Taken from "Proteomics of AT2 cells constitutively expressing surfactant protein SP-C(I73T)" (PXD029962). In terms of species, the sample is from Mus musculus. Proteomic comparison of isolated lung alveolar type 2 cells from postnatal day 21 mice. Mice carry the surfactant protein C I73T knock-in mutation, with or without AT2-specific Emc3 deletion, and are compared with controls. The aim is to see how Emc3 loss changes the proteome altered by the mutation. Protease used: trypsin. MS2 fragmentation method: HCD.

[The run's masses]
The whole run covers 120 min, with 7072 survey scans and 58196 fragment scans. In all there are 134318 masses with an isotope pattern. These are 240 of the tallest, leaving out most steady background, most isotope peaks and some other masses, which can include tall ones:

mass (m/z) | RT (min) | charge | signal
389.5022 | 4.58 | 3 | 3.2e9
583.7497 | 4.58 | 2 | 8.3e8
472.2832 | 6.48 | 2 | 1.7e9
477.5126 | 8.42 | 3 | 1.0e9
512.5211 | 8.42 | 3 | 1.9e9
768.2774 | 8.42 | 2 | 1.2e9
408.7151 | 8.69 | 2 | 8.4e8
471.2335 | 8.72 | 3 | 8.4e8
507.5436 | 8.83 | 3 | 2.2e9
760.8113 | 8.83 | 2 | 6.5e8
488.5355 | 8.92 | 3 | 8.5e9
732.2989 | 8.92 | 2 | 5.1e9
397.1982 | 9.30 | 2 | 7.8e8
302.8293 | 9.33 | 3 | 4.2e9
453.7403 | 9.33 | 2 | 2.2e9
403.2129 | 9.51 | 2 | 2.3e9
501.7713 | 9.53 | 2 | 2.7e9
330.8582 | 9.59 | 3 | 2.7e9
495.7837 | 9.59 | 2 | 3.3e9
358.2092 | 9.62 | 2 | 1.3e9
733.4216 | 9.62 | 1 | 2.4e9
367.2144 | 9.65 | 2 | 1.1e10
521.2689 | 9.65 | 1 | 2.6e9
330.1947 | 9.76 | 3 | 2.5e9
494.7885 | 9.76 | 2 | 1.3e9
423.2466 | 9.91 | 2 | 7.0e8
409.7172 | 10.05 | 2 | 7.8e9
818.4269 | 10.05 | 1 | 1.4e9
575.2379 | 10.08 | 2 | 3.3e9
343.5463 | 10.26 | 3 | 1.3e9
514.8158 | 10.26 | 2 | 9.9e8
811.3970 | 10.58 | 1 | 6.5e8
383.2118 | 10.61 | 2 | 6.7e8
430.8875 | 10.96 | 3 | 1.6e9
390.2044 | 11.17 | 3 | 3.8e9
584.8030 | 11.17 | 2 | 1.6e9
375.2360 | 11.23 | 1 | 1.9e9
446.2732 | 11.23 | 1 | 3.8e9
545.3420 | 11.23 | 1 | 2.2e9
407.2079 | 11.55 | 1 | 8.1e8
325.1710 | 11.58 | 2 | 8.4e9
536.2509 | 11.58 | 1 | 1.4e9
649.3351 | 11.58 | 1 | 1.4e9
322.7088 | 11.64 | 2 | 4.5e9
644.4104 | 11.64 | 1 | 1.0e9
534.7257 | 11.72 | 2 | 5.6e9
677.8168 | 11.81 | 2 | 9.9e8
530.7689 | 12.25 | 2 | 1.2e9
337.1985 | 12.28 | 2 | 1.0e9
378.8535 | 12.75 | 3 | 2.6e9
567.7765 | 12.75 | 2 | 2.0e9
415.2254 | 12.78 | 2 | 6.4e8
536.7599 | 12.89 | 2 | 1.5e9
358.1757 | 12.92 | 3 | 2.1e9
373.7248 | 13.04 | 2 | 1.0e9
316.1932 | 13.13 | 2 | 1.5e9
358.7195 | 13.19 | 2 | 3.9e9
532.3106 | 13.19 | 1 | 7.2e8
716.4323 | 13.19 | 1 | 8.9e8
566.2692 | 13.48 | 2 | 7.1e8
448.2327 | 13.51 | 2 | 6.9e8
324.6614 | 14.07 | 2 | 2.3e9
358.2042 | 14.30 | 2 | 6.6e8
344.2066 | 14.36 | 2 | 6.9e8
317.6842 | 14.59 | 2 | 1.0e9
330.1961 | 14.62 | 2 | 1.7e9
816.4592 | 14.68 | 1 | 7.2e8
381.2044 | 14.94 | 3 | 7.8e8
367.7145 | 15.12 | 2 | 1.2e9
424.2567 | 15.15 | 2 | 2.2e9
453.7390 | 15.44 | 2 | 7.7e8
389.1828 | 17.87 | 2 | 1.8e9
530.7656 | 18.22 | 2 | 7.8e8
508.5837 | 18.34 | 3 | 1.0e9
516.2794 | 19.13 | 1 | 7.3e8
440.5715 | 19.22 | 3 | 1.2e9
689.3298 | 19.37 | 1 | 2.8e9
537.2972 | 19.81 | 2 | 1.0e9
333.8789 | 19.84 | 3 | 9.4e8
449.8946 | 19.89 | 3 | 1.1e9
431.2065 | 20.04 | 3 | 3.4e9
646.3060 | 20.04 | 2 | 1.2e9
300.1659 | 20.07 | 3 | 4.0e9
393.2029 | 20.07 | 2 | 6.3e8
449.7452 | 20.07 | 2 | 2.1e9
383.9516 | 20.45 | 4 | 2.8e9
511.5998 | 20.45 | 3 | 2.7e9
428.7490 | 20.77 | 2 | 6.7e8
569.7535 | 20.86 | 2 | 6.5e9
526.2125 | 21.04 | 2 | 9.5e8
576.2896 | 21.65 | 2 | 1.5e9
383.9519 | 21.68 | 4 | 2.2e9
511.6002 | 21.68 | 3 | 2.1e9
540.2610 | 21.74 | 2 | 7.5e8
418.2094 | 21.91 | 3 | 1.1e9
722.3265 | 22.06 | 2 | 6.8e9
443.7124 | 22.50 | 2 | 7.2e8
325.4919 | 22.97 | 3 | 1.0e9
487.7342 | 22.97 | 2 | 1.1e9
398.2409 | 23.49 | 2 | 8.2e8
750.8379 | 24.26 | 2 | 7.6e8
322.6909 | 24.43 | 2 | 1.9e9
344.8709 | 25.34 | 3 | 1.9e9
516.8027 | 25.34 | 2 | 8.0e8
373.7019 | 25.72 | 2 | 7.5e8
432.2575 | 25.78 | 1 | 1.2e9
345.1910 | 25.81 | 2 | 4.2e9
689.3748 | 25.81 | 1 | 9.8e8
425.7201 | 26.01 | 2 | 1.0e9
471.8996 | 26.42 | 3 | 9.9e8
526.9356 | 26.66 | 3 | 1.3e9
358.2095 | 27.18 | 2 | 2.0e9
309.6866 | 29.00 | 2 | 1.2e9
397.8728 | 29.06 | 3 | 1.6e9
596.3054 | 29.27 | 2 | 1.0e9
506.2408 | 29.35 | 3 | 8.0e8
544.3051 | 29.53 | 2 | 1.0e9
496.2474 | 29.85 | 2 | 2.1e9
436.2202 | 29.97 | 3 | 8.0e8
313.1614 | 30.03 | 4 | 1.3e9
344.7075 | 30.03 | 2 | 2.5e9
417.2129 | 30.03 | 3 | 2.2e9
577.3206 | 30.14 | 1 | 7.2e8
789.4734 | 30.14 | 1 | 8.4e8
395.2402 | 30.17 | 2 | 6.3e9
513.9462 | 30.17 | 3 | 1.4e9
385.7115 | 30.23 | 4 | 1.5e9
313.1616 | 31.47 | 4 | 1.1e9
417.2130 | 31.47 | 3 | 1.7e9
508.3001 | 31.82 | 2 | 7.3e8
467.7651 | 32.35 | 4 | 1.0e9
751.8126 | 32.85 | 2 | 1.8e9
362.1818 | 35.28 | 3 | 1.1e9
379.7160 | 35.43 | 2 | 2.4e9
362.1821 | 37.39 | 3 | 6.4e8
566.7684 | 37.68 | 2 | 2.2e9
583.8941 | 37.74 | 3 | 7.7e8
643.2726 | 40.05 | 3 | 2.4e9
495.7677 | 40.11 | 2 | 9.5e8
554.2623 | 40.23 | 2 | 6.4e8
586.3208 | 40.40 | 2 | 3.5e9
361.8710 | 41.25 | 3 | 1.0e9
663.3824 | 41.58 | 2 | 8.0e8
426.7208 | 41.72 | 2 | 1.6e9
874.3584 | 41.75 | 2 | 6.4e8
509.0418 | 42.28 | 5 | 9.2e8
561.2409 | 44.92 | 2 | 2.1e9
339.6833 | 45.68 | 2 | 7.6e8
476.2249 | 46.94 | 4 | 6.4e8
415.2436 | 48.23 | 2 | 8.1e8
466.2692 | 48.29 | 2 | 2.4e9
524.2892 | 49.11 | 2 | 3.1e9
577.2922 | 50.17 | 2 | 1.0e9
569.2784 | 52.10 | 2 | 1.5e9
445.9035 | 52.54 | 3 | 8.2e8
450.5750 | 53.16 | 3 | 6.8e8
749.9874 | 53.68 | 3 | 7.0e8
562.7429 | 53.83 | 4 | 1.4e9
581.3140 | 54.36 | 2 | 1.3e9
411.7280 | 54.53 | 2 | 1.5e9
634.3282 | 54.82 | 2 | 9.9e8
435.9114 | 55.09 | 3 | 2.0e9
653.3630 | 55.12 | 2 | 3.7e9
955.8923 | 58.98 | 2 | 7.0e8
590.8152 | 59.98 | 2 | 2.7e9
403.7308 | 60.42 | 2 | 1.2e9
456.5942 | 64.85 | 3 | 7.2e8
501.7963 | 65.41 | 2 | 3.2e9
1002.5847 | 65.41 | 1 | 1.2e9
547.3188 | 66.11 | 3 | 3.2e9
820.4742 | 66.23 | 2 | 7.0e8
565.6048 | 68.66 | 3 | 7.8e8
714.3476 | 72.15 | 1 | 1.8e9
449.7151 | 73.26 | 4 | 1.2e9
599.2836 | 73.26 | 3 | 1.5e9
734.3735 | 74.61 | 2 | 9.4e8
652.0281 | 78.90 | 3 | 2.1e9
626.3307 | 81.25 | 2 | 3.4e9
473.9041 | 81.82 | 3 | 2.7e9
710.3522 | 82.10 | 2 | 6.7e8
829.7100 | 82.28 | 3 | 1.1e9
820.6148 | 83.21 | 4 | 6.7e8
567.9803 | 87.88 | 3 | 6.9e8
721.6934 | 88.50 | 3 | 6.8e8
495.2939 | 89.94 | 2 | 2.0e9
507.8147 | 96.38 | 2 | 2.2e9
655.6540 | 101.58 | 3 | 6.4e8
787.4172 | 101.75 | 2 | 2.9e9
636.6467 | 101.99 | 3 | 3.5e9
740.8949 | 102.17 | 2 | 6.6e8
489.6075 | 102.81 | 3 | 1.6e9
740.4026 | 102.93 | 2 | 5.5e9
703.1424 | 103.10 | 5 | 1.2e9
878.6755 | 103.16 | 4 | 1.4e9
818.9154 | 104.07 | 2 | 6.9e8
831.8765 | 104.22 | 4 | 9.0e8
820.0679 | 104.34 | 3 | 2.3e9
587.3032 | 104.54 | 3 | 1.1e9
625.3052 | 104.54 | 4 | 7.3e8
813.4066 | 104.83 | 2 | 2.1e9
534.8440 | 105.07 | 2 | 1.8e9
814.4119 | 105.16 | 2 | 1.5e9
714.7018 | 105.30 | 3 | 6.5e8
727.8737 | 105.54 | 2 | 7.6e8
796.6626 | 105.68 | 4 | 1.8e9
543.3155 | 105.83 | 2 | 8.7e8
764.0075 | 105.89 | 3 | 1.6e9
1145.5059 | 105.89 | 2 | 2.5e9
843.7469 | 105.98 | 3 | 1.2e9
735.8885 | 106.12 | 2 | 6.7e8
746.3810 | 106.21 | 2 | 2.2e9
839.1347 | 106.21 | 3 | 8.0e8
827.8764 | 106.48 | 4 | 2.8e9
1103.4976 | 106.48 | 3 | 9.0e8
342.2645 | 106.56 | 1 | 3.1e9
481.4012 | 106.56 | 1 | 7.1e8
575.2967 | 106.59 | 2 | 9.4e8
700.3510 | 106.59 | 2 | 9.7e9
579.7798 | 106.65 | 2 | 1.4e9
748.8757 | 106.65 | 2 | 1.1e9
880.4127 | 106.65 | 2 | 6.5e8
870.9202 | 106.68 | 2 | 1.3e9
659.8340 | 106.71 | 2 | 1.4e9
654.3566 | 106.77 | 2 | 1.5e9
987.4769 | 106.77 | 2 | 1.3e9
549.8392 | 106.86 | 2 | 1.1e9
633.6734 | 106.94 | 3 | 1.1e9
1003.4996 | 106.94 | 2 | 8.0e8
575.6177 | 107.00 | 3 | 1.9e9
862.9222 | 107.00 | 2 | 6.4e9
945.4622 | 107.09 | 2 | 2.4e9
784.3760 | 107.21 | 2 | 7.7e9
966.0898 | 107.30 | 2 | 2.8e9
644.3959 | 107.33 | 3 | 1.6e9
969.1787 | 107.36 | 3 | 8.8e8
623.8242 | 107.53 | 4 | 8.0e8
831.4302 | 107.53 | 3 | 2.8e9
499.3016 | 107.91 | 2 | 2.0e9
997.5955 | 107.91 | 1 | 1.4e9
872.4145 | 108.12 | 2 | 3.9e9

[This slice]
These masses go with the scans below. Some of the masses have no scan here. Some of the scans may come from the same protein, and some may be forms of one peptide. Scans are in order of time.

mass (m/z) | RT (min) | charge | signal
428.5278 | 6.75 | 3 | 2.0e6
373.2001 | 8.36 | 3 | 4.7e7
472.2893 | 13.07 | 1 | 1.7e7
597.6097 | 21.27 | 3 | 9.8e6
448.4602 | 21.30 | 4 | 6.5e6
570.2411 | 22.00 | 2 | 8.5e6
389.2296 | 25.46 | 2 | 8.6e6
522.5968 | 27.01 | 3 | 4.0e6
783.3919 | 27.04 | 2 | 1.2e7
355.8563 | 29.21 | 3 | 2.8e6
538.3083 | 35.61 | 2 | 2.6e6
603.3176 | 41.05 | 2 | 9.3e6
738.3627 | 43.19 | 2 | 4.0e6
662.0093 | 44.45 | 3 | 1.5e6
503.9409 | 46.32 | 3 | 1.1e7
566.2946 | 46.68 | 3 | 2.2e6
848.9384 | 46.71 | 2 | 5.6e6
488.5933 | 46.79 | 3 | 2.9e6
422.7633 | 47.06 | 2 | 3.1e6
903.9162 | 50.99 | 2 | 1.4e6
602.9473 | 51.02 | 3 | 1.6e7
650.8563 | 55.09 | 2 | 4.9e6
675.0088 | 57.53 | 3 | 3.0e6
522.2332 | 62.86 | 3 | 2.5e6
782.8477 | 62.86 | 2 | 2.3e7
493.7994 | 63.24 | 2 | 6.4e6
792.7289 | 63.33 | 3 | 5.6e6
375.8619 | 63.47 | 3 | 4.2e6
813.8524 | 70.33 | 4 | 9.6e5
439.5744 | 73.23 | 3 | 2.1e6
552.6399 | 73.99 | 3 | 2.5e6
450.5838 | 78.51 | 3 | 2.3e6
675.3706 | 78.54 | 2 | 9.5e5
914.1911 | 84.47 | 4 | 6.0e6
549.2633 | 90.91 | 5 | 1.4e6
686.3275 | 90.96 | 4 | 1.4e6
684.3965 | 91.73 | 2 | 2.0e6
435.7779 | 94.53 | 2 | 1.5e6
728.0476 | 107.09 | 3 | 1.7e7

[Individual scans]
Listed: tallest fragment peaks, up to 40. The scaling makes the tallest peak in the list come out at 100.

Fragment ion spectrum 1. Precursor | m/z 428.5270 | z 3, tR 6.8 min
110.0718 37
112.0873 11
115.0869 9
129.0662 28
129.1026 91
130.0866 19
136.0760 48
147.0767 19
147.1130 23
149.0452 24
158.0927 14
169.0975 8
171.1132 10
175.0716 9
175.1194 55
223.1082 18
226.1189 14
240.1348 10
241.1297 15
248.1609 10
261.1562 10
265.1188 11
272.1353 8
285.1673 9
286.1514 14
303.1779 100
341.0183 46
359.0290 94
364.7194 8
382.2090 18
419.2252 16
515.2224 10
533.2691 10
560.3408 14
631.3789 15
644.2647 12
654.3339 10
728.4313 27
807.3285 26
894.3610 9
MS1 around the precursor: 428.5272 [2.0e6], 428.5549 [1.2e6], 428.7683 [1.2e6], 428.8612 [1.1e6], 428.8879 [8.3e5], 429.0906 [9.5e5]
Rank 1: SSYEQDRDQR [medium, 80%] or anything else [very low, 20%]
Source protein: Stabilizer of axonemal microtubules 4 (Saxo4, Q148A4), if the peptide is right
Explained peaks: 175.1194 [y1], 303.1779 [y2], 175.0716 [b2], 158.0927 [y1-NH3], 285.1673 [y2-H2O], 286.1514 [y2-NH3], 147.0767 [a2], 515.2224 [internal-QDRD], 112.0873 [immonium R-NH3], 136.0760 [immonium Y]

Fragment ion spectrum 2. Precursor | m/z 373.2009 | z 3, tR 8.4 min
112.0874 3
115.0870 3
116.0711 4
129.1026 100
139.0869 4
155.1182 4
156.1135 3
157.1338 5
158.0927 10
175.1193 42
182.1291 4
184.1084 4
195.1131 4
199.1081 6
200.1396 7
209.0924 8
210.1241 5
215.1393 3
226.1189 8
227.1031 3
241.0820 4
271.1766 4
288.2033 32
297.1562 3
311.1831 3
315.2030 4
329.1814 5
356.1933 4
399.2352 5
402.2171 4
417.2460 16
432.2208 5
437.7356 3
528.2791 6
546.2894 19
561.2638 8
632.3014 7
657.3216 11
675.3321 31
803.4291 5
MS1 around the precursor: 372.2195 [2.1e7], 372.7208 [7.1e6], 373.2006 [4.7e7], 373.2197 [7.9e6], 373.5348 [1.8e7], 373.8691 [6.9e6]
Rank 1: DKAKEEELR [high, 98%]
Source protein: KH domain-containing, RNA-binding, signal transduction-associated protein 1 (Khdrbs1, Q60749) (or a close relative)
Explained peaks: 175.1193 [y1], 288.2033 [y2], 417.2460 [y3], 546.2894 [y4], 675.3321 [y5], 803.4291 [y6], 402.2171 [y6^2], 437.7356 [y7^2], 158.0927 [y1-NH3], 271.1766 [y2-NH3], 399.2352 [y3-H2O], 528.2791 [y4-H2O], 657.3216 [y5-H2O], 226.1189 [b2-H2O], 227.1031 [b2-NH3], 297.1562 [b3-H2O], 200.1396 [internal-KA], 329.1814 [internal-AKE], 112.0874 [immonium R-NH3]

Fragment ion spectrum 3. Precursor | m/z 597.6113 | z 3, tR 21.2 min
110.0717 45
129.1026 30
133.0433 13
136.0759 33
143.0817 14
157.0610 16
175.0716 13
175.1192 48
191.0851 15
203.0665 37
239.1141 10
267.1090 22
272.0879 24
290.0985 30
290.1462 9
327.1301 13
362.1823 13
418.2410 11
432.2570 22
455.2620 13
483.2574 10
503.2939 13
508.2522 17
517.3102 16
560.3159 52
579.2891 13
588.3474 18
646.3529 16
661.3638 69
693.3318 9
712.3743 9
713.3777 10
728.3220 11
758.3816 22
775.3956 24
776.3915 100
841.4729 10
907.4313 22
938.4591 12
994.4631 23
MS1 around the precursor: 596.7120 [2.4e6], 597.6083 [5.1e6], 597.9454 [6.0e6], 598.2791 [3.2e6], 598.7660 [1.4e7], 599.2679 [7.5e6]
Rank 1: HELQANC[Carbamidomethyl]YEEVKDR [high, 99%]
Source protein: Cofilin-1 (Cfl1, P18760)
Explained peaks: 175.1192 [y1], 290.1462 [y2], 418.2410 [y3], 517.3102 [y4], 646.3529 [y5], 775.3956 [y6], 938.4591 [y7], 267.1090 [b2], 508.2522 [b4], 579.2891 [b5], 693.3318 [b6], 362.1823 [b3-H2O], 239.1141 [a2], 110.0717 [immonium H], 133.0433 [immonium C(cam)], 136.0759 [immonium Y]

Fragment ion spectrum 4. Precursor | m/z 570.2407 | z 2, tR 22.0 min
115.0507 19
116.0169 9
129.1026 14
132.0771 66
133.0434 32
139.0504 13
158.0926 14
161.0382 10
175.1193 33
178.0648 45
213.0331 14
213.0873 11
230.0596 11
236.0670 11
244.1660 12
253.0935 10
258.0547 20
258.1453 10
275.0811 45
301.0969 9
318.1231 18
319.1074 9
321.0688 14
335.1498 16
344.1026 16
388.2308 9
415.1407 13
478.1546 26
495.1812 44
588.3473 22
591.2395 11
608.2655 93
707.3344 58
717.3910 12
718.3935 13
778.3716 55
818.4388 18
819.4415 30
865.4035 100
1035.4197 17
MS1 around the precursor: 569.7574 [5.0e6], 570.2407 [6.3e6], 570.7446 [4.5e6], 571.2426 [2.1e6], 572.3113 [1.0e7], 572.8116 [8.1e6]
Rank 1: NC[Carbamidomethyl]SAVLC[Carbamidomethyl]C[Carbamidomethyl]R [high, 99%]
Source protein: Phospholipid-transporting ATPase IH (Atp11a, P98197) (or a close relative)
Explained peaks: 175.1193 [y1], 335.1498 [y2], 495.1812 [y3], 608.2655 [y4], 707.3344 [y5], 778.3716 [y6], 865.4035 [y7], 275.0811 [b2], 158.0926 [y1-NH3], 318.1231 [y2-NH3], 478.1546 [y3-NH3], 591.2395 [y4-NH3], 258.0547 [b2-NH3], 344.1026 [b3-H2O], 415.1407 [b4-H2O], 258.1453 [internal-SAV], 301.0969 [internal-C[Carbamidomethyl]SA-H2O], 319.1074 [internal-C[Carbamidomethyl]SA], 133.0434 [immonium C(cam)]
Further peaks fit a co-eluting peptide: C[Carbamidomethyl]C[Carbamidomethyl]TESLVNR/2 at m/z 569.75, with 321.0688 [b2], 388.2308 [y3], 588.3473 [y5], 717.3910 [y6], 818.4388 [y7]

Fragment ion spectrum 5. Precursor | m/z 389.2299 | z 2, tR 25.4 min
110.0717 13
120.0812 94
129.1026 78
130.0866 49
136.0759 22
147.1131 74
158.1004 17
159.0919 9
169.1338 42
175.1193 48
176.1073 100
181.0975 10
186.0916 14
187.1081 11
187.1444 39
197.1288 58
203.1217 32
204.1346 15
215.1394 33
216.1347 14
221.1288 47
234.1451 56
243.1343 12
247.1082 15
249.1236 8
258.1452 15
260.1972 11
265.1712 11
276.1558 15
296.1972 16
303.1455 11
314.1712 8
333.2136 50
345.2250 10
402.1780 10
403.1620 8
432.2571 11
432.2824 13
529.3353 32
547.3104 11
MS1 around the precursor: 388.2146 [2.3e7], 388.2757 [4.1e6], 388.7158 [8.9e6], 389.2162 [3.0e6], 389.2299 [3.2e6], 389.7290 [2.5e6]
Rank 1: FTPVVSK [high, 99%]
Source protein: Zyxin (Zyx, Q62523)
Explained peaks: 147.1131 [y1], 234.1451 [y2], 333.2136 [y3], 432.2824 [y4], 529.3353 [y5], 265.1712 [y5^2], 249.1236 [b2], 129.1026 [y1-H2O], 130.0866 [y1-NH3], 216.1347 [y2-H2O], 221.1288 [a2], 296.1972 [internal-PVV], 120.0812 [immonium F]

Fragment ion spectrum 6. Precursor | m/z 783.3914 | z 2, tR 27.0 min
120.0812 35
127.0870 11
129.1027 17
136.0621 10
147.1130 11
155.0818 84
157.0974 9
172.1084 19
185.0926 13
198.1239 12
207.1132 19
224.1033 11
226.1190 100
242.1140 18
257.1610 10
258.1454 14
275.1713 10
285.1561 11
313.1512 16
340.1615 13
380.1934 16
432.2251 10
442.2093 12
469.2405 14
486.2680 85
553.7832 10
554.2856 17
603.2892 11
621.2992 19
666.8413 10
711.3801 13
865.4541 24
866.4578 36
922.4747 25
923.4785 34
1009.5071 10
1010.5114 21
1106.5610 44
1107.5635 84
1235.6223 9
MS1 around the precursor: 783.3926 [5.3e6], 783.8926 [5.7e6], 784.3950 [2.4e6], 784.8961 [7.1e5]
Rank 1: FSPGAPSGPGPQPNQK [high, 99%]
Source protein: Zyxin (Zyx, Q62523)
Explained peaks: 147.1130 [y1], 275.1713 [y2], 486.2680 [y4], 711.3801 [y6], 865.4541 [y8], 922.4747 [y9], 1009.5071 [y10], 1106.5610 [y11], 553.7832 [y11^2], 129.1027 [y1-H2O], 257.1610 [y2-H2O], 258.1454 [y2-NH3], 469.2405 [y4-NH3], 442.2093 [b5-H2O], 207.1132 [a2], 224.1033 [internal-SPG-H2O], 226.1190 [internal-PGA], 242.1140 [internal-SPG], 313.1512 [internal-SPGA], 340.1615 [internal-QPN], 380.1934 [internal-PGPQ], 120.0812 [immonium F]

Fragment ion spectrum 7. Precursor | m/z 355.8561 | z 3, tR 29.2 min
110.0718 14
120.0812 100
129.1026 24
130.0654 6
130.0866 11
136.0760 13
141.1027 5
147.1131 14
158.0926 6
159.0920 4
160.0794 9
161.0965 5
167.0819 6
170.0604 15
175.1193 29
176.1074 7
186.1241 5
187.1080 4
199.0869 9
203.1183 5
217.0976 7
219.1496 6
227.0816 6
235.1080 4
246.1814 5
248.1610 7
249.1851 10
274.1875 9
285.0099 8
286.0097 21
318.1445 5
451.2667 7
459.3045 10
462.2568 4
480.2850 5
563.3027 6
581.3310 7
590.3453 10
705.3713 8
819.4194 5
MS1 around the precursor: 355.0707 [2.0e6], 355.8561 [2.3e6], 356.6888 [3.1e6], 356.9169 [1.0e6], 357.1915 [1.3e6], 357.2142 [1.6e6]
Rank 1: VFNDMK[Carbamidomethyl]VR [medium, 75%] or anything else [very low, 25%]
Source protein: Cofilin-1 (Cfl1, P18760) (or a close relative), if the peptide is right
Explained peaks: 175.1193 [y1], 274.1875 [y2], 459.3045 [y3], 590.3453 [y4], 705.3713 [y5], 819.4194 [y6], 158.0926 [y1-NH3], 219.1496 [a2], 120.0812 [immonium F]

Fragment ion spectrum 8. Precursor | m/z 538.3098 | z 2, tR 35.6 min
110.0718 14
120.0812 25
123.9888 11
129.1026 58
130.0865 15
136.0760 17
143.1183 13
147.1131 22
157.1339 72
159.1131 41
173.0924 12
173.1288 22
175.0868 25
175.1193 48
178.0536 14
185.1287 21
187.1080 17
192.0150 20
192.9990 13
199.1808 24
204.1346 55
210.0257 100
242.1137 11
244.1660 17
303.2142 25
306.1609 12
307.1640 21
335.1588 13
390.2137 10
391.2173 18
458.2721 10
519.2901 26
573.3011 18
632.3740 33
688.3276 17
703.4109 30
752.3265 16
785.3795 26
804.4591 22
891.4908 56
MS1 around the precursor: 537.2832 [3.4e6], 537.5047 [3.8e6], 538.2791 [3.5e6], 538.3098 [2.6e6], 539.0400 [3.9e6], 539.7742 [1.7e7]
Rank 1: ALSTALSEKR [high, 99%]
Source protein: Prelamin-A/C (Lmna, P48678)
Explained peaks: 175.1193 [y1], 303.2142 [y2], 519.2901 [y4], 632.3740 [y5], 703.4109 [y6], 804.4591 [y7], 891.4908 [y8], 185.1287 [b2], 157.1339 [a2], 244.1660 [a3]

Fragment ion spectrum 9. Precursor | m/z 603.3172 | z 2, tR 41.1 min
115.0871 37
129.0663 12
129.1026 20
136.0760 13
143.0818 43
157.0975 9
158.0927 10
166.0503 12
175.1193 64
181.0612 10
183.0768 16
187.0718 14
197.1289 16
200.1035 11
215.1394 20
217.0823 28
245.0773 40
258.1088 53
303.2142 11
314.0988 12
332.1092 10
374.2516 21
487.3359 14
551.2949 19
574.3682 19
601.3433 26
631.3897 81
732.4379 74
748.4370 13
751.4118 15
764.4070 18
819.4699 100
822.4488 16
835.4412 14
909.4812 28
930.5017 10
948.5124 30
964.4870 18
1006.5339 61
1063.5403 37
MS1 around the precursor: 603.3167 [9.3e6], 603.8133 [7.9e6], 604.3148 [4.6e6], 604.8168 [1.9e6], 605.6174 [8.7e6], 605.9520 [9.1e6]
Rank 1: AQPSASLGVGYR [high, 99%]
Source protein: RNA-binding protein 14 (Rbm14, Q8C2Q3)
Explained peaks: 175.1193 [y1], 551.2949 [y5], 751.4118 [y7], 822.4488 [y8], 909.4812 [y9], 1006.5339 [y10], 200.1035 [b2], 158.0927 [y1-NH3], 183.0768 [b2-NH3], 136.0760 [immonium Y]

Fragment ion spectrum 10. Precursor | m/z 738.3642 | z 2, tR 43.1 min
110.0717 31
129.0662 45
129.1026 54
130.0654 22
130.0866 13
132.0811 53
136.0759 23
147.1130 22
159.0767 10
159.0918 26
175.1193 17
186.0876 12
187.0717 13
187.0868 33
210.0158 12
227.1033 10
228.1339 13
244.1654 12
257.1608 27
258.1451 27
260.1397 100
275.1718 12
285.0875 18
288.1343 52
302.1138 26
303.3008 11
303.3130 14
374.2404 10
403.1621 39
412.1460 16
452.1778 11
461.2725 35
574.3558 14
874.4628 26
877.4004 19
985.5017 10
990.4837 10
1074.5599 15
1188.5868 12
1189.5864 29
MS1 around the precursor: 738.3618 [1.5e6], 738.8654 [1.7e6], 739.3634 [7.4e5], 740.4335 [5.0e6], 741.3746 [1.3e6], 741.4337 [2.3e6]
Rank 1: TWDAQGQDISVQK [high, 99%]
Source protein: Coiled-coil domain containing 187 (Ccdc187, A0A2I3BPI0)
Explained peaks: 147.1130 [y1], 275.1718 [y2], 374.2404 [y3], 461.2725 [y4], 574.3558 [y5], 874.4628 [y8], 1188.5868 [y11], 288.1343 [b2], 403.1621 [b3], 129.1026 [y1-H2O], 130.0866 [y1-NH3], 257.1608 [y2-H2O], 258.1451 [y2-NH3], 985.5017 [y9-NH3], 260.1397 [a2], 159.0767 [internal-DA-CO], 186.0876 [internal-QG], 187.0717 [internal-DA], 228.1339 [internal-VQ], 302.1138 [internal-WD], 159.0918 [immonium W]

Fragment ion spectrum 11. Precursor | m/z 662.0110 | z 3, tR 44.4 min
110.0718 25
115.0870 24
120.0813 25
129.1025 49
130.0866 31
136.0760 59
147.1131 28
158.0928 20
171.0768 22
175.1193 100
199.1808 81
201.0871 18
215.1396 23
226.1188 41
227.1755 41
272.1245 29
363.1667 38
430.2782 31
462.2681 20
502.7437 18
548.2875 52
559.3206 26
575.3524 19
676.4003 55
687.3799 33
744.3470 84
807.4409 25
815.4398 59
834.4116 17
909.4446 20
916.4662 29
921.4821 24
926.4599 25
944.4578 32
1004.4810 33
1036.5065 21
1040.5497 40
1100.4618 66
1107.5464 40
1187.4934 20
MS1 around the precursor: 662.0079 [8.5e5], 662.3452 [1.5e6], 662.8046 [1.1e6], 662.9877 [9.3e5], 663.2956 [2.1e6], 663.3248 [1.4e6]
Rank 1: MRGQVGDLSPQQQEALAR [fairly high, 90%]
Source protein: SEC14-like protein 4 (Sec14l4, Q8R0F9)
Explained peaks: 175.1193 [y1], 430.2782 [y4], 559.3206 [y5], 687.3799 [y6], 815.4398 [y7], 1040.5497 [y9], 744.3470 [b7], 944.4578 [b9], 158.0928 [y1-NH3], 926.4599 [b9-H2O], 916.4662 [a9], 272.1245 [internal-VGD]
Further peaks fit a co-eluting peptide: GC[Carbamidomethyl]ADNMTLTVSR/2 at m/z 662.80, with 462.2681 [y4], 575.3524 [y5], 676.4003 [y6], 807.4409 [y7], 921.4821 [y8], 1036.5065 [y9], 1107.5464 [y10]

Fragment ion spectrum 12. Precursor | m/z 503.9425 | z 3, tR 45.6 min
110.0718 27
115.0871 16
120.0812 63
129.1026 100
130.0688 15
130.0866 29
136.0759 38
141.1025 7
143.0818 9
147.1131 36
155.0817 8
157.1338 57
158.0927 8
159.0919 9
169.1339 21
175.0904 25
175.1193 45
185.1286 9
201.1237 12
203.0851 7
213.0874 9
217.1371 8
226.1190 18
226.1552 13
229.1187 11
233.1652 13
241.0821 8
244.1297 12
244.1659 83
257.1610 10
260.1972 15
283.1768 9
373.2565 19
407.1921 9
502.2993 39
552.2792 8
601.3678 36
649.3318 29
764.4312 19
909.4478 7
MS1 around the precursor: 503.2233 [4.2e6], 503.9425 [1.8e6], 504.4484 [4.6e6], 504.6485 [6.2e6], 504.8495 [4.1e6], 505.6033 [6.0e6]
Rank 1: KPPPD[Carbamidomethyl]GPYVEVVR [low, 40%] or K[Carbamidomethyl]PPPDGPYVEVVR [very low, 20%] or [Carbamidomethyl]-KPPPDGPYVEVVR [very low, 10%] or anything else [very low, 30%]
The fragments leave the site open.
Source protein: Glutathione S-transferase A4 (Gsta4, P24472), if the peptide is right
Explained peaks for the first candidate: 175.1193 [y1], 373.2565 [y3], 502.2993 [y4], 601.3678 [y5], 764.4312 [y6], 226.1552 [b2], 649.3318 [b6], 909.4478 [b8], 158.0927 [y1-NH3], 257.1610 [y2-NH3], 136.0759 [immonium Y]

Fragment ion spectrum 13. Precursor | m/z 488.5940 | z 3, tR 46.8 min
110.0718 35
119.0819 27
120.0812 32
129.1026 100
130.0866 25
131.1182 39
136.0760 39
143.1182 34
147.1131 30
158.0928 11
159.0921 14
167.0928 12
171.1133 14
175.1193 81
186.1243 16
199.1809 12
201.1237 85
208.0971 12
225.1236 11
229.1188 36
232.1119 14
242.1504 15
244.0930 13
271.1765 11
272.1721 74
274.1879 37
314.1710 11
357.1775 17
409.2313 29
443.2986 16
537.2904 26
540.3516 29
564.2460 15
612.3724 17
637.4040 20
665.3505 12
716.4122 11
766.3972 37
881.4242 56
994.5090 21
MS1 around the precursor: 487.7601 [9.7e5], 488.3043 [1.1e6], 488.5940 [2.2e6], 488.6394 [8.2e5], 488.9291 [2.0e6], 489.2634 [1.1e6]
Rank 1: LQDLLDTQQHPR [high, 99%]
Source protein: Coiled-coil domain containing 187 (Ccdc187, A0A2I3BPI0)
Explained peaks: 175.1193 [y1], 272.1721 [y2], 409.2313 [y3], 537.2904 [y4], 665.3505 [y5], 766.3972 [y6], 881.4242 [y7], 994.5090 [y8], 242.1504 [b2], 357.1775 [b3], 158.0928 [y1-NH3], 225.1236 [b2-NH3], 110.0718 [immonium H]

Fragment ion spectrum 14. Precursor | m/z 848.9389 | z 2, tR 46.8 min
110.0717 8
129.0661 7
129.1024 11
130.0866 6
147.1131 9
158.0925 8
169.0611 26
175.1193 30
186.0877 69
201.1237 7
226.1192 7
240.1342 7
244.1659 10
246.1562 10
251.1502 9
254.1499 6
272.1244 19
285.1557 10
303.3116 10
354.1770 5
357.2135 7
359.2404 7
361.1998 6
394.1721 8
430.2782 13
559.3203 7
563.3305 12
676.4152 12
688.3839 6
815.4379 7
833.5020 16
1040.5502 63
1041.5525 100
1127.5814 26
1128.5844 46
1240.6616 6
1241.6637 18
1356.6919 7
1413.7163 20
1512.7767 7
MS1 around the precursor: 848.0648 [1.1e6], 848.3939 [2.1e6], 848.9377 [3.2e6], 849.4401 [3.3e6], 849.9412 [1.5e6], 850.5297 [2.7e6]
Relative to scan 11, the neutral mass is about 287.15 Da lighter. Shared peaks include scan 11's y1, y4, y5, y7 and y9.
Rank 1: GQVGDLSPQQQEALAR [high, 99%]
Source protein: SEC14-like protein 4 (Sec14l4, Q8R0F9)
Explained peaks: 175.1193 [y1], 246.1562 [y2], 359.2404 [y3], 430.2782 [y4], 559.3203 [y5], 815.4379 [y7], 1040.5502 [y9], 1127.5814 [y10], 1240.6616 [y11], 186.0877 [b2], 285.1557 [b3], 169.0611 [b2-NH3], 158.0925 [a2], 201.1237 [internal-LS], 226.1192 [internal-PQ], 272.1244 [internal-VGD], 354.1770 [internal-PQQ]

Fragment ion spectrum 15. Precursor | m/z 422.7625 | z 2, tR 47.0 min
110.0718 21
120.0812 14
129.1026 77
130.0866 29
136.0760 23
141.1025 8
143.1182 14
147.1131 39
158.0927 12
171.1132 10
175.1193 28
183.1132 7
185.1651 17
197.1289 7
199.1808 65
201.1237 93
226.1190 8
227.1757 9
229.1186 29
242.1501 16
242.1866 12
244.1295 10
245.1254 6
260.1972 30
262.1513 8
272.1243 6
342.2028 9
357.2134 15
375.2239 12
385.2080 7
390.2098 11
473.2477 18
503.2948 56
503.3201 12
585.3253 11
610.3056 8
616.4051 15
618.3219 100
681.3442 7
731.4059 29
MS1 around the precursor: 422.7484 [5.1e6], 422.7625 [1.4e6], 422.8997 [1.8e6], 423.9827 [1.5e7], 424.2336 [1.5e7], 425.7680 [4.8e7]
Rank 1: DLIKDLK [high, 99%]
Source protein: Annexin A7 (Anxa7, Q07076) (or a close relative)
Explained peaks: 147.1131 [y1], 260.1972 [y2], 375.2239 [y3], 503.3201 [y4], 616.4051 [y5], 229.1186 [b2], 342.2028 [b3], 585.3253 [b5], 129.1026 [y1-H2O], 130.0866 [y1-NH3], 242.1866 [y2-H2O], 357.2134 [y3-H2O], 201.1237 [a2]

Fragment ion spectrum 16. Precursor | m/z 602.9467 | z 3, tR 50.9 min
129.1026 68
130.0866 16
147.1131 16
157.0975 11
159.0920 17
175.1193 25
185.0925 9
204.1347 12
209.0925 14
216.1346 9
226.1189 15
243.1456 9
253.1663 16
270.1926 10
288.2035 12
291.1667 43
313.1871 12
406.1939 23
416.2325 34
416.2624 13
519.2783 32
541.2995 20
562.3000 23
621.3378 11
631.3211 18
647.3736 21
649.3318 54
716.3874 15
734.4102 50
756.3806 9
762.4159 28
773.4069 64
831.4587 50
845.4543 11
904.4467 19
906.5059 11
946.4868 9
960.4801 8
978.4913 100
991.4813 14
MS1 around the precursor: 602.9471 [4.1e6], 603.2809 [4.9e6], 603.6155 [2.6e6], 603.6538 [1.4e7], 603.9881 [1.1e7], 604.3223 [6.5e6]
Rank 1: NKSNEDQSMGNWQIR [high, 99%]
Source protein: Prelamin-A/C (Lmna, P48678)
Explained peaks: 175.1193 [y1], 288.2035 [y2], 416.2624 [y3], 716.3874 [y5], 773.4069 [y6], 904.4467 [y7], 991.4813 [y8], 243.1456 [b2], 270.1926 [y2-H2O], 756.3806 [y6-NH3], 226.1189 [b2-NH3], 159.0920 [immonium W]

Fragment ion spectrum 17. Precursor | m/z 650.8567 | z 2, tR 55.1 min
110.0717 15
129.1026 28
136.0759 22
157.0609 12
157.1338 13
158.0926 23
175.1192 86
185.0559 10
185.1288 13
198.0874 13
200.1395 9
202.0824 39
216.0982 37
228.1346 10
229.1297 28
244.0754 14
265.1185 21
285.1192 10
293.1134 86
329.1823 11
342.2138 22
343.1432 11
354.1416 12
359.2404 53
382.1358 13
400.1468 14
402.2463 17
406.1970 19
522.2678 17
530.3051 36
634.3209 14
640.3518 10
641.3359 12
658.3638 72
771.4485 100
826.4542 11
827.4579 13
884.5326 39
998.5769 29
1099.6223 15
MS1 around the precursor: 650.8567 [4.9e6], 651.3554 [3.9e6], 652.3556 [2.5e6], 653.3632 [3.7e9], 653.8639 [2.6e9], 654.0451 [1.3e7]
Rank 1: SNTNLLQQNLR [high, 99%]
Source protein: Dedicator of cytokinesis protein 1 (Dock1, Q8BUR4)
Explained peaks: 175.1192 [y1], 402.2463 [y3], 530.3051 [y4], 658.3638 [y5], 771.4485 [y6], 884.5326 [y7], 998.5769 [y8], 1099.6223 [y9], 202.0824 [b2], 158.0926 [y1-NH3], 641.3359 [y5-NH3], 185.0559 [b2-NH3], 285.1192 [b3-H2O], 400.1468 [b4-NH3], 198.0874 [internal-NT-H2O], 200.1395 [internal-NL-CO], 216.0982 [internal-NT], 228.1346 [internal-NL], 329.1823 [internal-TNL]

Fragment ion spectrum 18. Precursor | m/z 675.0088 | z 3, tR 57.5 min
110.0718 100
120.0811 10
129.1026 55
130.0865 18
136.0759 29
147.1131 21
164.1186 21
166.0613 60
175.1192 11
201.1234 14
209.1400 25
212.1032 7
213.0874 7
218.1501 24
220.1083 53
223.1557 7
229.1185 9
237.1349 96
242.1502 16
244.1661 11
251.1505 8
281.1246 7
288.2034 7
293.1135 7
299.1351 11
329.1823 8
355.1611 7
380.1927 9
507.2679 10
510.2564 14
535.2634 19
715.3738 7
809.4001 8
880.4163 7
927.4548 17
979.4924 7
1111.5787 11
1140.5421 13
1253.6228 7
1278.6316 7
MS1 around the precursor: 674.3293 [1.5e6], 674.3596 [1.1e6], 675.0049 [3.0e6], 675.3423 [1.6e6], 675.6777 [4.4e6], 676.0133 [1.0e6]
Rank 1: VHPNSVHIC[Carbamidomethyl]AVAVEYEAK [fairly high, 90%]
Source protein: NADPH--cytochrome P450 reductase (Por, P37040)
Explained peaks: 147.1131 [y1], 218.1501 [y2], 510.2564 [y4], 809.4001 [y7], 237.1349 [b2], 535.2634 [b5], 129.1026 [y1-H2O], 130.0865 [y1-NH3], 201.1234 [y2-NH3], 329.1823 [y3-H2O], 209.1400 [a2], 507.2679 [a5], 212.1032 [internal-PN], 223.1557 [internal-HI-CO], 229.1185 [internal-VE], 242.1502 [internal-AVA], 251.1505 [internal-HI], 281.1246 [internal-PNS-H2O], 293.1135 [internal-EY], 299.1351 [internal-PNS], 110.0718 [immonium H], 136.0759 [immonium Y]

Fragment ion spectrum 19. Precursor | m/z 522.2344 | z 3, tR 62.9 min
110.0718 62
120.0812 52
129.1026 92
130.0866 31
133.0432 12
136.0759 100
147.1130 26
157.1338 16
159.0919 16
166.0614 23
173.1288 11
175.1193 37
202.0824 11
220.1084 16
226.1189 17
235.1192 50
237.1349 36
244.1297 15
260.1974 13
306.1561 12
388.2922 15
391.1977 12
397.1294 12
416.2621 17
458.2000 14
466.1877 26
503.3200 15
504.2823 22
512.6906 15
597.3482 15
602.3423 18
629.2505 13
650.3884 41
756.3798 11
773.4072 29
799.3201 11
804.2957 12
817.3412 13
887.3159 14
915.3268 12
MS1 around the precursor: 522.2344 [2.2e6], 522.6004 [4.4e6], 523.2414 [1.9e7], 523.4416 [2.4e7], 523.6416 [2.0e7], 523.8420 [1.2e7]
Compared with scan 16, the neutral mass is about 242.14 Da lighter. Recurring here: that scan's y1, y3 and y6.
Rank 1: SNEDQSMGNWQIR [fairly high, 90%]
Source protein: Prelamin-A/C (Lmna, P48678)
Explained peaks: 175.1193 [y1], 416.2621 [y3], 602.3423 [y4], 773.4072 [y6], 202.0824 [b2], 756.3798 [y6-NH3], 159.0919 [immonium W]

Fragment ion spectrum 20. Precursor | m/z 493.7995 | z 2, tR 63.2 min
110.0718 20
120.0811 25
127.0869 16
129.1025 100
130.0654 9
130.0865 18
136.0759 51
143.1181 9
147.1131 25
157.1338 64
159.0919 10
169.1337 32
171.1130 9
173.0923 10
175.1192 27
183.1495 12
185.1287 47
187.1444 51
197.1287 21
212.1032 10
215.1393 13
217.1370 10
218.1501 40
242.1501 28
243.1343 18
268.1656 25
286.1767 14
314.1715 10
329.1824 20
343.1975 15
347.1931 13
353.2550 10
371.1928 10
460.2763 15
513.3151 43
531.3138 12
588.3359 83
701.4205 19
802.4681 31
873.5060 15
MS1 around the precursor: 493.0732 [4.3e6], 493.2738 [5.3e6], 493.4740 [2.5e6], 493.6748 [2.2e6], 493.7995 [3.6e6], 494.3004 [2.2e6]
Rank 1: LATLGALEAK [high, 99%]
Source protein: Ectonucleoside triphosphate diphosphohydrolase 5 (Entpd5, Q9WUZ9)
Explained peaks: 147.1131 [y1], 218.1501 [y2], 347.1931 [y3], 460.2763 [y4], 531.3138 [y5], 588.3359 [y6], 701.4205 [y7], 802.4681 [y8], 873.5060 [y9], 185.1287 [b2], 286.1767 [b3], 129.1025 [y1-H2O], 130.0865 [y1-NH3], 329.1824 [y3-H2O], 268.1656 [b3-H2O], 157.1338 [a2], 143.1181 [internal-LG-CO], 171.1130 [internal-LG], 173.0923 [internal-AT], 187.1444 [internal-TL-CO], 197.1287 [internal-TL-H2O], 215.1393 [internal-TL], 242.1501 [internal-LGA], 243.1343 [internal-LE], 314.1715 [internal-ALE], 343.1975 [internal-ATLG], 371.1928 [internal-GALE]

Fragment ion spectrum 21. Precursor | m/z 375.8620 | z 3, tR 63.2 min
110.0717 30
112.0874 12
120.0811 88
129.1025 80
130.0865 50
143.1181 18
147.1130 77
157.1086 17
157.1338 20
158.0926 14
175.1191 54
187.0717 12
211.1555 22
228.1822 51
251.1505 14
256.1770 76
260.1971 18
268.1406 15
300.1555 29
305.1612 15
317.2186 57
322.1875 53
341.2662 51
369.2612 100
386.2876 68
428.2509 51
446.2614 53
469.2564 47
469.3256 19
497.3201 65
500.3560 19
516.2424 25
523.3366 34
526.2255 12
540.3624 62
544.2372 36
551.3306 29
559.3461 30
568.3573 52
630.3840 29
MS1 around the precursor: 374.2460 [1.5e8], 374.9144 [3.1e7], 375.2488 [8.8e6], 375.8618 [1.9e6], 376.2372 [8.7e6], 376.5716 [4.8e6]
Rank 1: EREELFFR [high, 99%]
Source protein: Phospholipid-transporting ATPase IH (Atp11a, P98197)
Explained peaks: 175.1191 [y1], 322.1875 [y2], 469.2564 [y3], 544.2372 [b4], 157.1086 [y1-H2O], 158.0926 [y1-NH3], 305.1612 [y2-NH3], 268.1406 [b2-H2O], 526.2255 [b4-H2O], 516.2424 [a4], 112.0874 [immonium R-NH3], 120.0811 [immonium F]

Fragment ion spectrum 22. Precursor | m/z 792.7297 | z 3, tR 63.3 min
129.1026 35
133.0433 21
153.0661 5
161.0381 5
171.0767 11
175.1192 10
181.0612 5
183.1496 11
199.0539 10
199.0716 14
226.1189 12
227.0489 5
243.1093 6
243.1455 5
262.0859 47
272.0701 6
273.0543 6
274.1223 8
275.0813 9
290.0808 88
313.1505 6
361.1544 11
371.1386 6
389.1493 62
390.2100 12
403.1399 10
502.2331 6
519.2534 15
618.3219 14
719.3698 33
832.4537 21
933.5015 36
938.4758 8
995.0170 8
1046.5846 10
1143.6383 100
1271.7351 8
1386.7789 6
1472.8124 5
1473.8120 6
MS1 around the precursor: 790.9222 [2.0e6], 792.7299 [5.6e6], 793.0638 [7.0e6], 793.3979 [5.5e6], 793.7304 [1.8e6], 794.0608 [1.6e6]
Rank 1: C[Carbamidomethyl]EVLC[Carbamidomethyl]NQSNKPITLTVEQSR [high, 99%]
Source protein: Transmembrane 9 superfamily member 4 (Tm9sf4, Q8BH24)
Explained peaks: 175.1192 [y1], 390.2100 [y3], 519.2534 [y4], 618.3219 [y5], 719.3698 [y6], 832.4537 [y7], 933.5015 [y8], 1046.5846 [y9], 1143.6383 [y10], 1271.7351 [y11], 1472.8124 [y13], 290.0808 [b2], 389.1493 [b3], 502.2331 [b4], 272.0701 [b2-H2O], 371.1386 [b3-H2O], 133.0433 [a1], 262.0859 [a2], 361.1544 [a3], 243.1093 [internal-NQ], 243.1455 [internal-NK], 274.1223 [internal-LC[Carbamidomethyl]], 275.0813 [internal-C[Carbamidomethyl]N], 403.1399 [internal-C[Carbamidomethyl]NQ], 1473.8120 [y13 13C]

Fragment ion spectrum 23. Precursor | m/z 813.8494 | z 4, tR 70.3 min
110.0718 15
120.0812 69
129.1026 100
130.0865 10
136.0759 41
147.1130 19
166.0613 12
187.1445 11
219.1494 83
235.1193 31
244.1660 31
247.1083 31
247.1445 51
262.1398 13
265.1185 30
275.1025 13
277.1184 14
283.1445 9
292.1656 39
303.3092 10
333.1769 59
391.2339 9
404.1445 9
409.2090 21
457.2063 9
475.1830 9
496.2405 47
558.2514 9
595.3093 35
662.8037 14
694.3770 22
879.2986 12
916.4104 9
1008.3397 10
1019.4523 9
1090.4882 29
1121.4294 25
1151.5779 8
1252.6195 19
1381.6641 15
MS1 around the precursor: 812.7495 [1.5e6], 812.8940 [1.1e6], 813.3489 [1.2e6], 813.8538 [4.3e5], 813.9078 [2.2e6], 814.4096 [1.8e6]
Rank 1: unidentified

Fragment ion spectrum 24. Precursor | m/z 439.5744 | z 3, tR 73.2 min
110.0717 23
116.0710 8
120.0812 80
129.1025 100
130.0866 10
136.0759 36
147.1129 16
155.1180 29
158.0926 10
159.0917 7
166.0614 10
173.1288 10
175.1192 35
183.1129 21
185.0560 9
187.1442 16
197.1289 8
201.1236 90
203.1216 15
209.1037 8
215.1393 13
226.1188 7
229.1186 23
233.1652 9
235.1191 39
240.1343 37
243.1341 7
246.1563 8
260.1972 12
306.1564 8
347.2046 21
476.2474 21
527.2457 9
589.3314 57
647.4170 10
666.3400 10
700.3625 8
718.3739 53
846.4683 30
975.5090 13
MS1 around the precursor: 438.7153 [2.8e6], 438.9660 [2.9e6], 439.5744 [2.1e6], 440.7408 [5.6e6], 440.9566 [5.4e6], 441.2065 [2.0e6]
Rank 1: IDLEKELETAR [high, 99%]
Source protein: IQ domain-containing protein E (Iqce, Q6PCQ0)
Explained peaks: 175.1192 [y1], 246.1563 [y2], 347.2046 [y3], 476.2474 [y4], 589.3314 [y5], 718.3739 [y6], 846.4683 [y7], 975.5090 [y8], 229.1186 [b2], 158.0926 [y1-NH3], 700.3625 [y6-H2O], 201.1236 [a2]

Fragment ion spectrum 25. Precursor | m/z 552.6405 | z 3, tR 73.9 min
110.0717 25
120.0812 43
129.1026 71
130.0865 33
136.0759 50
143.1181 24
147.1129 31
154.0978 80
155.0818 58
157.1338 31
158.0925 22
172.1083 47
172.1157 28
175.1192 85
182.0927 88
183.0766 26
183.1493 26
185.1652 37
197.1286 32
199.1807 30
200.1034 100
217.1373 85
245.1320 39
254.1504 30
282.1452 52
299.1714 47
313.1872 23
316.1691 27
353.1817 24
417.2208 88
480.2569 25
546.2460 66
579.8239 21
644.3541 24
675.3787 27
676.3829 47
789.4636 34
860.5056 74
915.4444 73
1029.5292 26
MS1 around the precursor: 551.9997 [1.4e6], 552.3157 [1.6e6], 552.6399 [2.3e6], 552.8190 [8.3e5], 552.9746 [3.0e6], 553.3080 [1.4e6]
Rank 1: QAVAQILPFRDQNR [fairly high, 90%]
Source protein: GDH/6PGL endoplasmic bifunctional protein (H6pd, Q8CFX1)
Explained peaks: 175.1192 [y1], 417.2208 [y3], 579.8239 [y9^2], 200.1034 [b2], 299.1714 [b3], 158.0925 [y1-NH3], 915.4444 [y7-NH3], 182.0927 [b2-H2O], 183.0766 [b2-NH3], 282.1452 [b3-NH3], 353.1817 [b4-NH3], 480.2569 [b5-H2O], 172.1083 [a2], 313.1872 [internal-AQI], 120.0812 [immonium F]

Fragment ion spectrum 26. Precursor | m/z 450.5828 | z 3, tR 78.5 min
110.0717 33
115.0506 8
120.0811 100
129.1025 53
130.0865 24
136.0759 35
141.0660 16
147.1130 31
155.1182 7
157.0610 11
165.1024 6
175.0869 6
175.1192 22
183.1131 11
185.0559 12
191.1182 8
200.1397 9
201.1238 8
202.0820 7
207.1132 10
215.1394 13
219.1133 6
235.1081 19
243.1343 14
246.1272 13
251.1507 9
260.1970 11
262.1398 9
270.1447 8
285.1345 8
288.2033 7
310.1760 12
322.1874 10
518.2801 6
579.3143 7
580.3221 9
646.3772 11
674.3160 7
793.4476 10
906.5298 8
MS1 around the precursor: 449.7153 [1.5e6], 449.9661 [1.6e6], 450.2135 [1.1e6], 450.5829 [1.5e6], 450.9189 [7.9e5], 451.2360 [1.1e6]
Rank 1: SNLELFKEELK [high, 99%]
Source protein: U2 snRNP-associated SURP motif-containing protein (U2surp, Q6NV83)
Explained peaks: 147.1130 [y1], 260.1970 [y2], 518.2801 [y4], 646.3772 [y5], 793.4476 [y6], 906.5298 [y7], 202.0820 [b2], 129.1025 [y1-H2O], 130.0865 [y1-NH3], 185.0559 [b2-NH3], 120.0811 [immonium F]

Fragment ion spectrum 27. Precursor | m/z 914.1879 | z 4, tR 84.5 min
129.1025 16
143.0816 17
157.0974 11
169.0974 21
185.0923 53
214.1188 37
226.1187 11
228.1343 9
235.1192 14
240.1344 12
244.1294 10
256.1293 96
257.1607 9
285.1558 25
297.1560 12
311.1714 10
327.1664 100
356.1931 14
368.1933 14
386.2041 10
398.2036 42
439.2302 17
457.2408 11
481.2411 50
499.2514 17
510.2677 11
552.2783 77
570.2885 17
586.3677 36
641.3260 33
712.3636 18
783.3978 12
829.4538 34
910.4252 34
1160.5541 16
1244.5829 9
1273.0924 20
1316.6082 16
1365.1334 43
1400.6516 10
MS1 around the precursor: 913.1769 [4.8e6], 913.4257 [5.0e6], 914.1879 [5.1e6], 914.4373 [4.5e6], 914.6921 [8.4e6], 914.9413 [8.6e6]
Rank 1: [Acetyl]-AAAAATAAAAAAPSGGGGGGEEERLEEKSEDQDLQGLR [fairly high, 90%]
Source protein: Isoform B of Methyl-CpG-binding protein 2 (Mecp2, Q9Z2D6-2) (or a close relative)
Explained peaks: 586.3677 [y5], 829.4538 [y7], 1160.5541 [y10], 1244.5829 [y23^2], 1273.0924 [y24^2], 1316.6082 [y25^2], 1365.1334 [y26^2], 910.4252 [y26^3], 1400.6516 [y27^2], 185.0923 [b2], 256.1293 [b3], 327.1664 [b4], 398.2036 [b5], 499.2514 [b6], 570.2885 [b7], 641.3260 [b8], 712.3636 [b9], 783.3978 [b10], 481.2411 [b6-H2O], 552.2783 [b7-H2O], 157.0974 [a2], 228.1343 [a3], 143.0816 [internal-AA], 169.0974 [internal-AP], 214.1188 [internal-AAA], 226.1187 [internal-AAT-H2O], 240.1344 [internal-AAP], 244.1294 [internal-AAT], 285.1558 [internal-AAAA], 311.1714 [internal-AAAP]

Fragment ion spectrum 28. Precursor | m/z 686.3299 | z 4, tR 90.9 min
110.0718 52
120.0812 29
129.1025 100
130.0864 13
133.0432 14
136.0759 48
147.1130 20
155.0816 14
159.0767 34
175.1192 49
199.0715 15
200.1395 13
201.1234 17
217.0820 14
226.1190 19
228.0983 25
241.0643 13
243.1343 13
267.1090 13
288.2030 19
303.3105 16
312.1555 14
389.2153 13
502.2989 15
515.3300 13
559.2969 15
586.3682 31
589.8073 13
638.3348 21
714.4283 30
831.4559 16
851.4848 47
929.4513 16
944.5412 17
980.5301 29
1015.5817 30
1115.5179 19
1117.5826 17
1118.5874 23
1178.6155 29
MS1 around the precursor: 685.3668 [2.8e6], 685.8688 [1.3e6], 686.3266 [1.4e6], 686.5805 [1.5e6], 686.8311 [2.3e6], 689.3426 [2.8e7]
Rank 1: DAKDKLESEMEDAYHEHQANLLR [fairly high, 90%]
Source protein: Splicing factor, proline- and glutamine-rich (Sfpq, Q8VIJ6)
Explained peaks: 175.1192 [y1], 288.2030 [y2], 515.3300 [y4], 586.3682 [y5], 714.4283 [y6], 851.4848 [y7], 980.5301 [y8], 1117.5826 [y9], 559.2969 [y9^2], 159.0767 [a2], 199.0715 [internal-ES-H2O], 200.1395 [internal-AK], 217.0820 [internal-ES], 243.1343 [internal-LE], 267.1090 [internal-HE], 110.0718 [immonium H], 136.0759 [immonium Y], 1118.5874 [y9 13C]

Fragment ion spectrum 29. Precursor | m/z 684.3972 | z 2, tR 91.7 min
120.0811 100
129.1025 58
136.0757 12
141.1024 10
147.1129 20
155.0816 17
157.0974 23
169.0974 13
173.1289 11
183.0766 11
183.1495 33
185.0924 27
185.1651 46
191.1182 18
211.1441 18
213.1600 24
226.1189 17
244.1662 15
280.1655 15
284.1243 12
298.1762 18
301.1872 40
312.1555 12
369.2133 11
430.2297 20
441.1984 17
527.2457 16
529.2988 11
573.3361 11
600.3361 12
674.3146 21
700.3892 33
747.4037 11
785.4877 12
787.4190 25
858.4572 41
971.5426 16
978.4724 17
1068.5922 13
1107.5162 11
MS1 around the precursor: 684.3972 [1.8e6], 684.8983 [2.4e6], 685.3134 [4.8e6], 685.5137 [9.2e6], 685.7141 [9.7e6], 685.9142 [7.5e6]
Rank 1: LVSPLASPVDEIK [high, 99%]
Source protein: Protein ELYS (Ahctf1, Q8CJF7)
Explained peaks: 147.1129 [y1], 700.3892 [y6], 787.4190 [y7], 858.4572 [y8], 971.5426 [y9], 1068.5922 [y10], 213.1600 [b2], 129.1025 [y1-H2O], 185.1651 [a2], 280.1655 [internal-SPL-H2O], 298.1762 [internal-SPL], 312.1555 [internal-PVD], 369.2133 [internal-SPLA], 441.1984 [internal-PVDE]

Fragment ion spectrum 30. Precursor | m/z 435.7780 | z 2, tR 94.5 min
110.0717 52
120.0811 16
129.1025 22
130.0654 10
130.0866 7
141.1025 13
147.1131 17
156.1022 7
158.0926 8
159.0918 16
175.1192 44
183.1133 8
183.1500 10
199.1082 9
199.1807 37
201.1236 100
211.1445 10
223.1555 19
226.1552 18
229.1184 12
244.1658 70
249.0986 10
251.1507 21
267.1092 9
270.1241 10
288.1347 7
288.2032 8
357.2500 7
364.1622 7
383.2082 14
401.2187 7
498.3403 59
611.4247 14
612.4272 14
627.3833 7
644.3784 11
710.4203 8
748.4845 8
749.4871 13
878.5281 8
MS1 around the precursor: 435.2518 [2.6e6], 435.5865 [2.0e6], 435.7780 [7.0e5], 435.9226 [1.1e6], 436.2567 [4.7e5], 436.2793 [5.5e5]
Rank 1: ILWTIPK [fairly high, 95%]
Source protein: Rho GTPase-activating protein 18 (Arhgap18, Q8K0Q5)
Explained peaks: 147.1131 [y1], 244.1658 [y2], 357.2500 [y3], 644.3784 [y5], 627.3833 [b5], 129.1025 [y1-H2O], 130.0866 [y1-NH3], 226.1552 [y2-H2O], 199.1807 [a2], 383.2082 [internal-LWT-H2O], 401.2187 [internal-LWT], 159.0918 [immonium W]

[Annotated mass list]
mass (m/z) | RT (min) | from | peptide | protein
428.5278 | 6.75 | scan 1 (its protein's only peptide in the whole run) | SSYEQDRDQR (uncertain) | Saxo4, if the peptide is right (rests on one peptide)
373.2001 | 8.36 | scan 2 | DKAKEEELR | Khdrbs1 (or a close relative)
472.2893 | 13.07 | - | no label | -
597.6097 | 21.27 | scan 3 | HELQANC[Carbamidomethyl]YEEVKDR | Cfl1
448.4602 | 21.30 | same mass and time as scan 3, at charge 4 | HELQANC[Carbamidomethyl]YEEVKDR | Cfl1
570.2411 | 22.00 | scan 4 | NC[Carbamidomethyl]SAVLC[Carbamidomethyl]C[Carbamidomethyl]R | Atp11a (or a close relative)
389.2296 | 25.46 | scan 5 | FTPVVSK | Zyx
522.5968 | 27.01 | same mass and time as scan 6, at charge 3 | FSPGAPSGPGPQPNQK | Zyx
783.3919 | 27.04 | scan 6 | FSPGAPSGPGPQPNQK | Zyx
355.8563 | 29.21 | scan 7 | VFNDMK[Carbamidomethyl]VR (uncertain) | Cfl1 (or a close relative), if the peptide is right
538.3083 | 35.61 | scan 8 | ALSTALSEKR | Lmna
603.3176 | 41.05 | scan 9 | AQPSASLGVGYR | Rbm14
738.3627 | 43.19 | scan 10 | TWDAQGQDISVQK | Ccdc187
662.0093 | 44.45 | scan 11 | MRGQVGDLSPQQQEALAR | Sec14l4
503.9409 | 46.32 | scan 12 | KPPPD[Carbamidomethyl]GPYVEVVR (only a guess) | Gsta4, if the peptide is right
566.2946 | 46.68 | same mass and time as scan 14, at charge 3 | GQVGDLSPQQQEALAR | Sec14l4
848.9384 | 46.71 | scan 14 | GQVGDLSPQQQEALAR | Sec14l4
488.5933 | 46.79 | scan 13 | LQDLLDTQQHPR | Ccdc187
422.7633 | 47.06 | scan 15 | DLIKDLK | Anxa7 (or a close relative)
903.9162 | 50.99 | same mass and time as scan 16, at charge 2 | NKSNEDQSMGNWQIR | Lmna
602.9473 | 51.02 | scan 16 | NKSNEDQSMGNWQIR | Lmna
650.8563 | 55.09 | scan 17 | SNTNLLQQNLR | Dock1
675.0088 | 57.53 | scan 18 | VHPNSVHIC[Carbamidomethyl]AVAVEYEAK | Por
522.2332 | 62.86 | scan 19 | SNEDQSMGNWQIR | Lmna
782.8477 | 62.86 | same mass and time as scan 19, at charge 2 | SNEDQSMGNWQIR | Lmna
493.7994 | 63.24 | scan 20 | LATLGALEAK | Entpd5
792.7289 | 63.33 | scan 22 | C[Carbamidomethyl]EVLC[Carbamidomethyl]NQSNKPITLTVEQSR | Tm9sf4
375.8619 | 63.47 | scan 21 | EREELFFR | Atp11a
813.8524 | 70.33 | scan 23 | no label | -
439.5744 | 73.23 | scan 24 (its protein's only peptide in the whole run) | IDLEKELETAR | Iqce (rests on one peptide)
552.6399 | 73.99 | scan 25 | QAVAQILPFRDQNR | H6pd
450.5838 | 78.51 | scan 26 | SNLELFKEELK | U2surp
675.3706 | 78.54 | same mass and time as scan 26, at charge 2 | SNLELFKEELK | U2surp
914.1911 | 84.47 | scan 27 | [Acetyl]-AAAAATAAAAAAPSGGGGGGEEERLEEKSEDQDLQGLR | Mecp2 (or a close relative)
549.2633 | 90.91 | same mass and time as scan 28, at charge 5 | DAKDKLESEMEDAYHEHQANLLR | Sfpq
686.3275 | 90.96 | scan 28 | DAKDKLESEMEDAYHEHQANLLR | Sfpq
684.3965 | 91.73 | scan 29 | LVSPLASPVDEIK | Ahctf1
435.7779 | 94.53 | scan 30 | ILWTIPK | Arhgap18
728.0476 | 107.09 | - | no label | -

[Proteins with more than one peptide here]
- Scans 4 and 21: 2 peptides of Phospholipid-transporting ATPase IH (Atp11a, P98197). These scans cover residues 466-473 and 793-801 of its 1187 residues. 1 of the peptides could also come from a close relative.
- Scans 5 and 6: 2 peptides of Zyxin (Zyx, Q62523). These scans cover residues 264-286 of its 564 residues.
- Scans 8, 16 and 19: 3 peptides of Prelamin-A/C (Lmna, P48678). These scans cover residues 147-156 and 456-470 of its 665 residues.
- Scans 10 and 13: 2 peptides of Coiled-coil domain containing 187 (Ccdc187, A0A2I3BPI0). These scans cover residues 503-515 and 2138-2149 of its 2202 residues.
- Scans 11 and 14: 2 peptides of SEC14-like protein 4 (Sec14l4, Q8R0F9). These scans cover residues 1-18 of its 403 residues.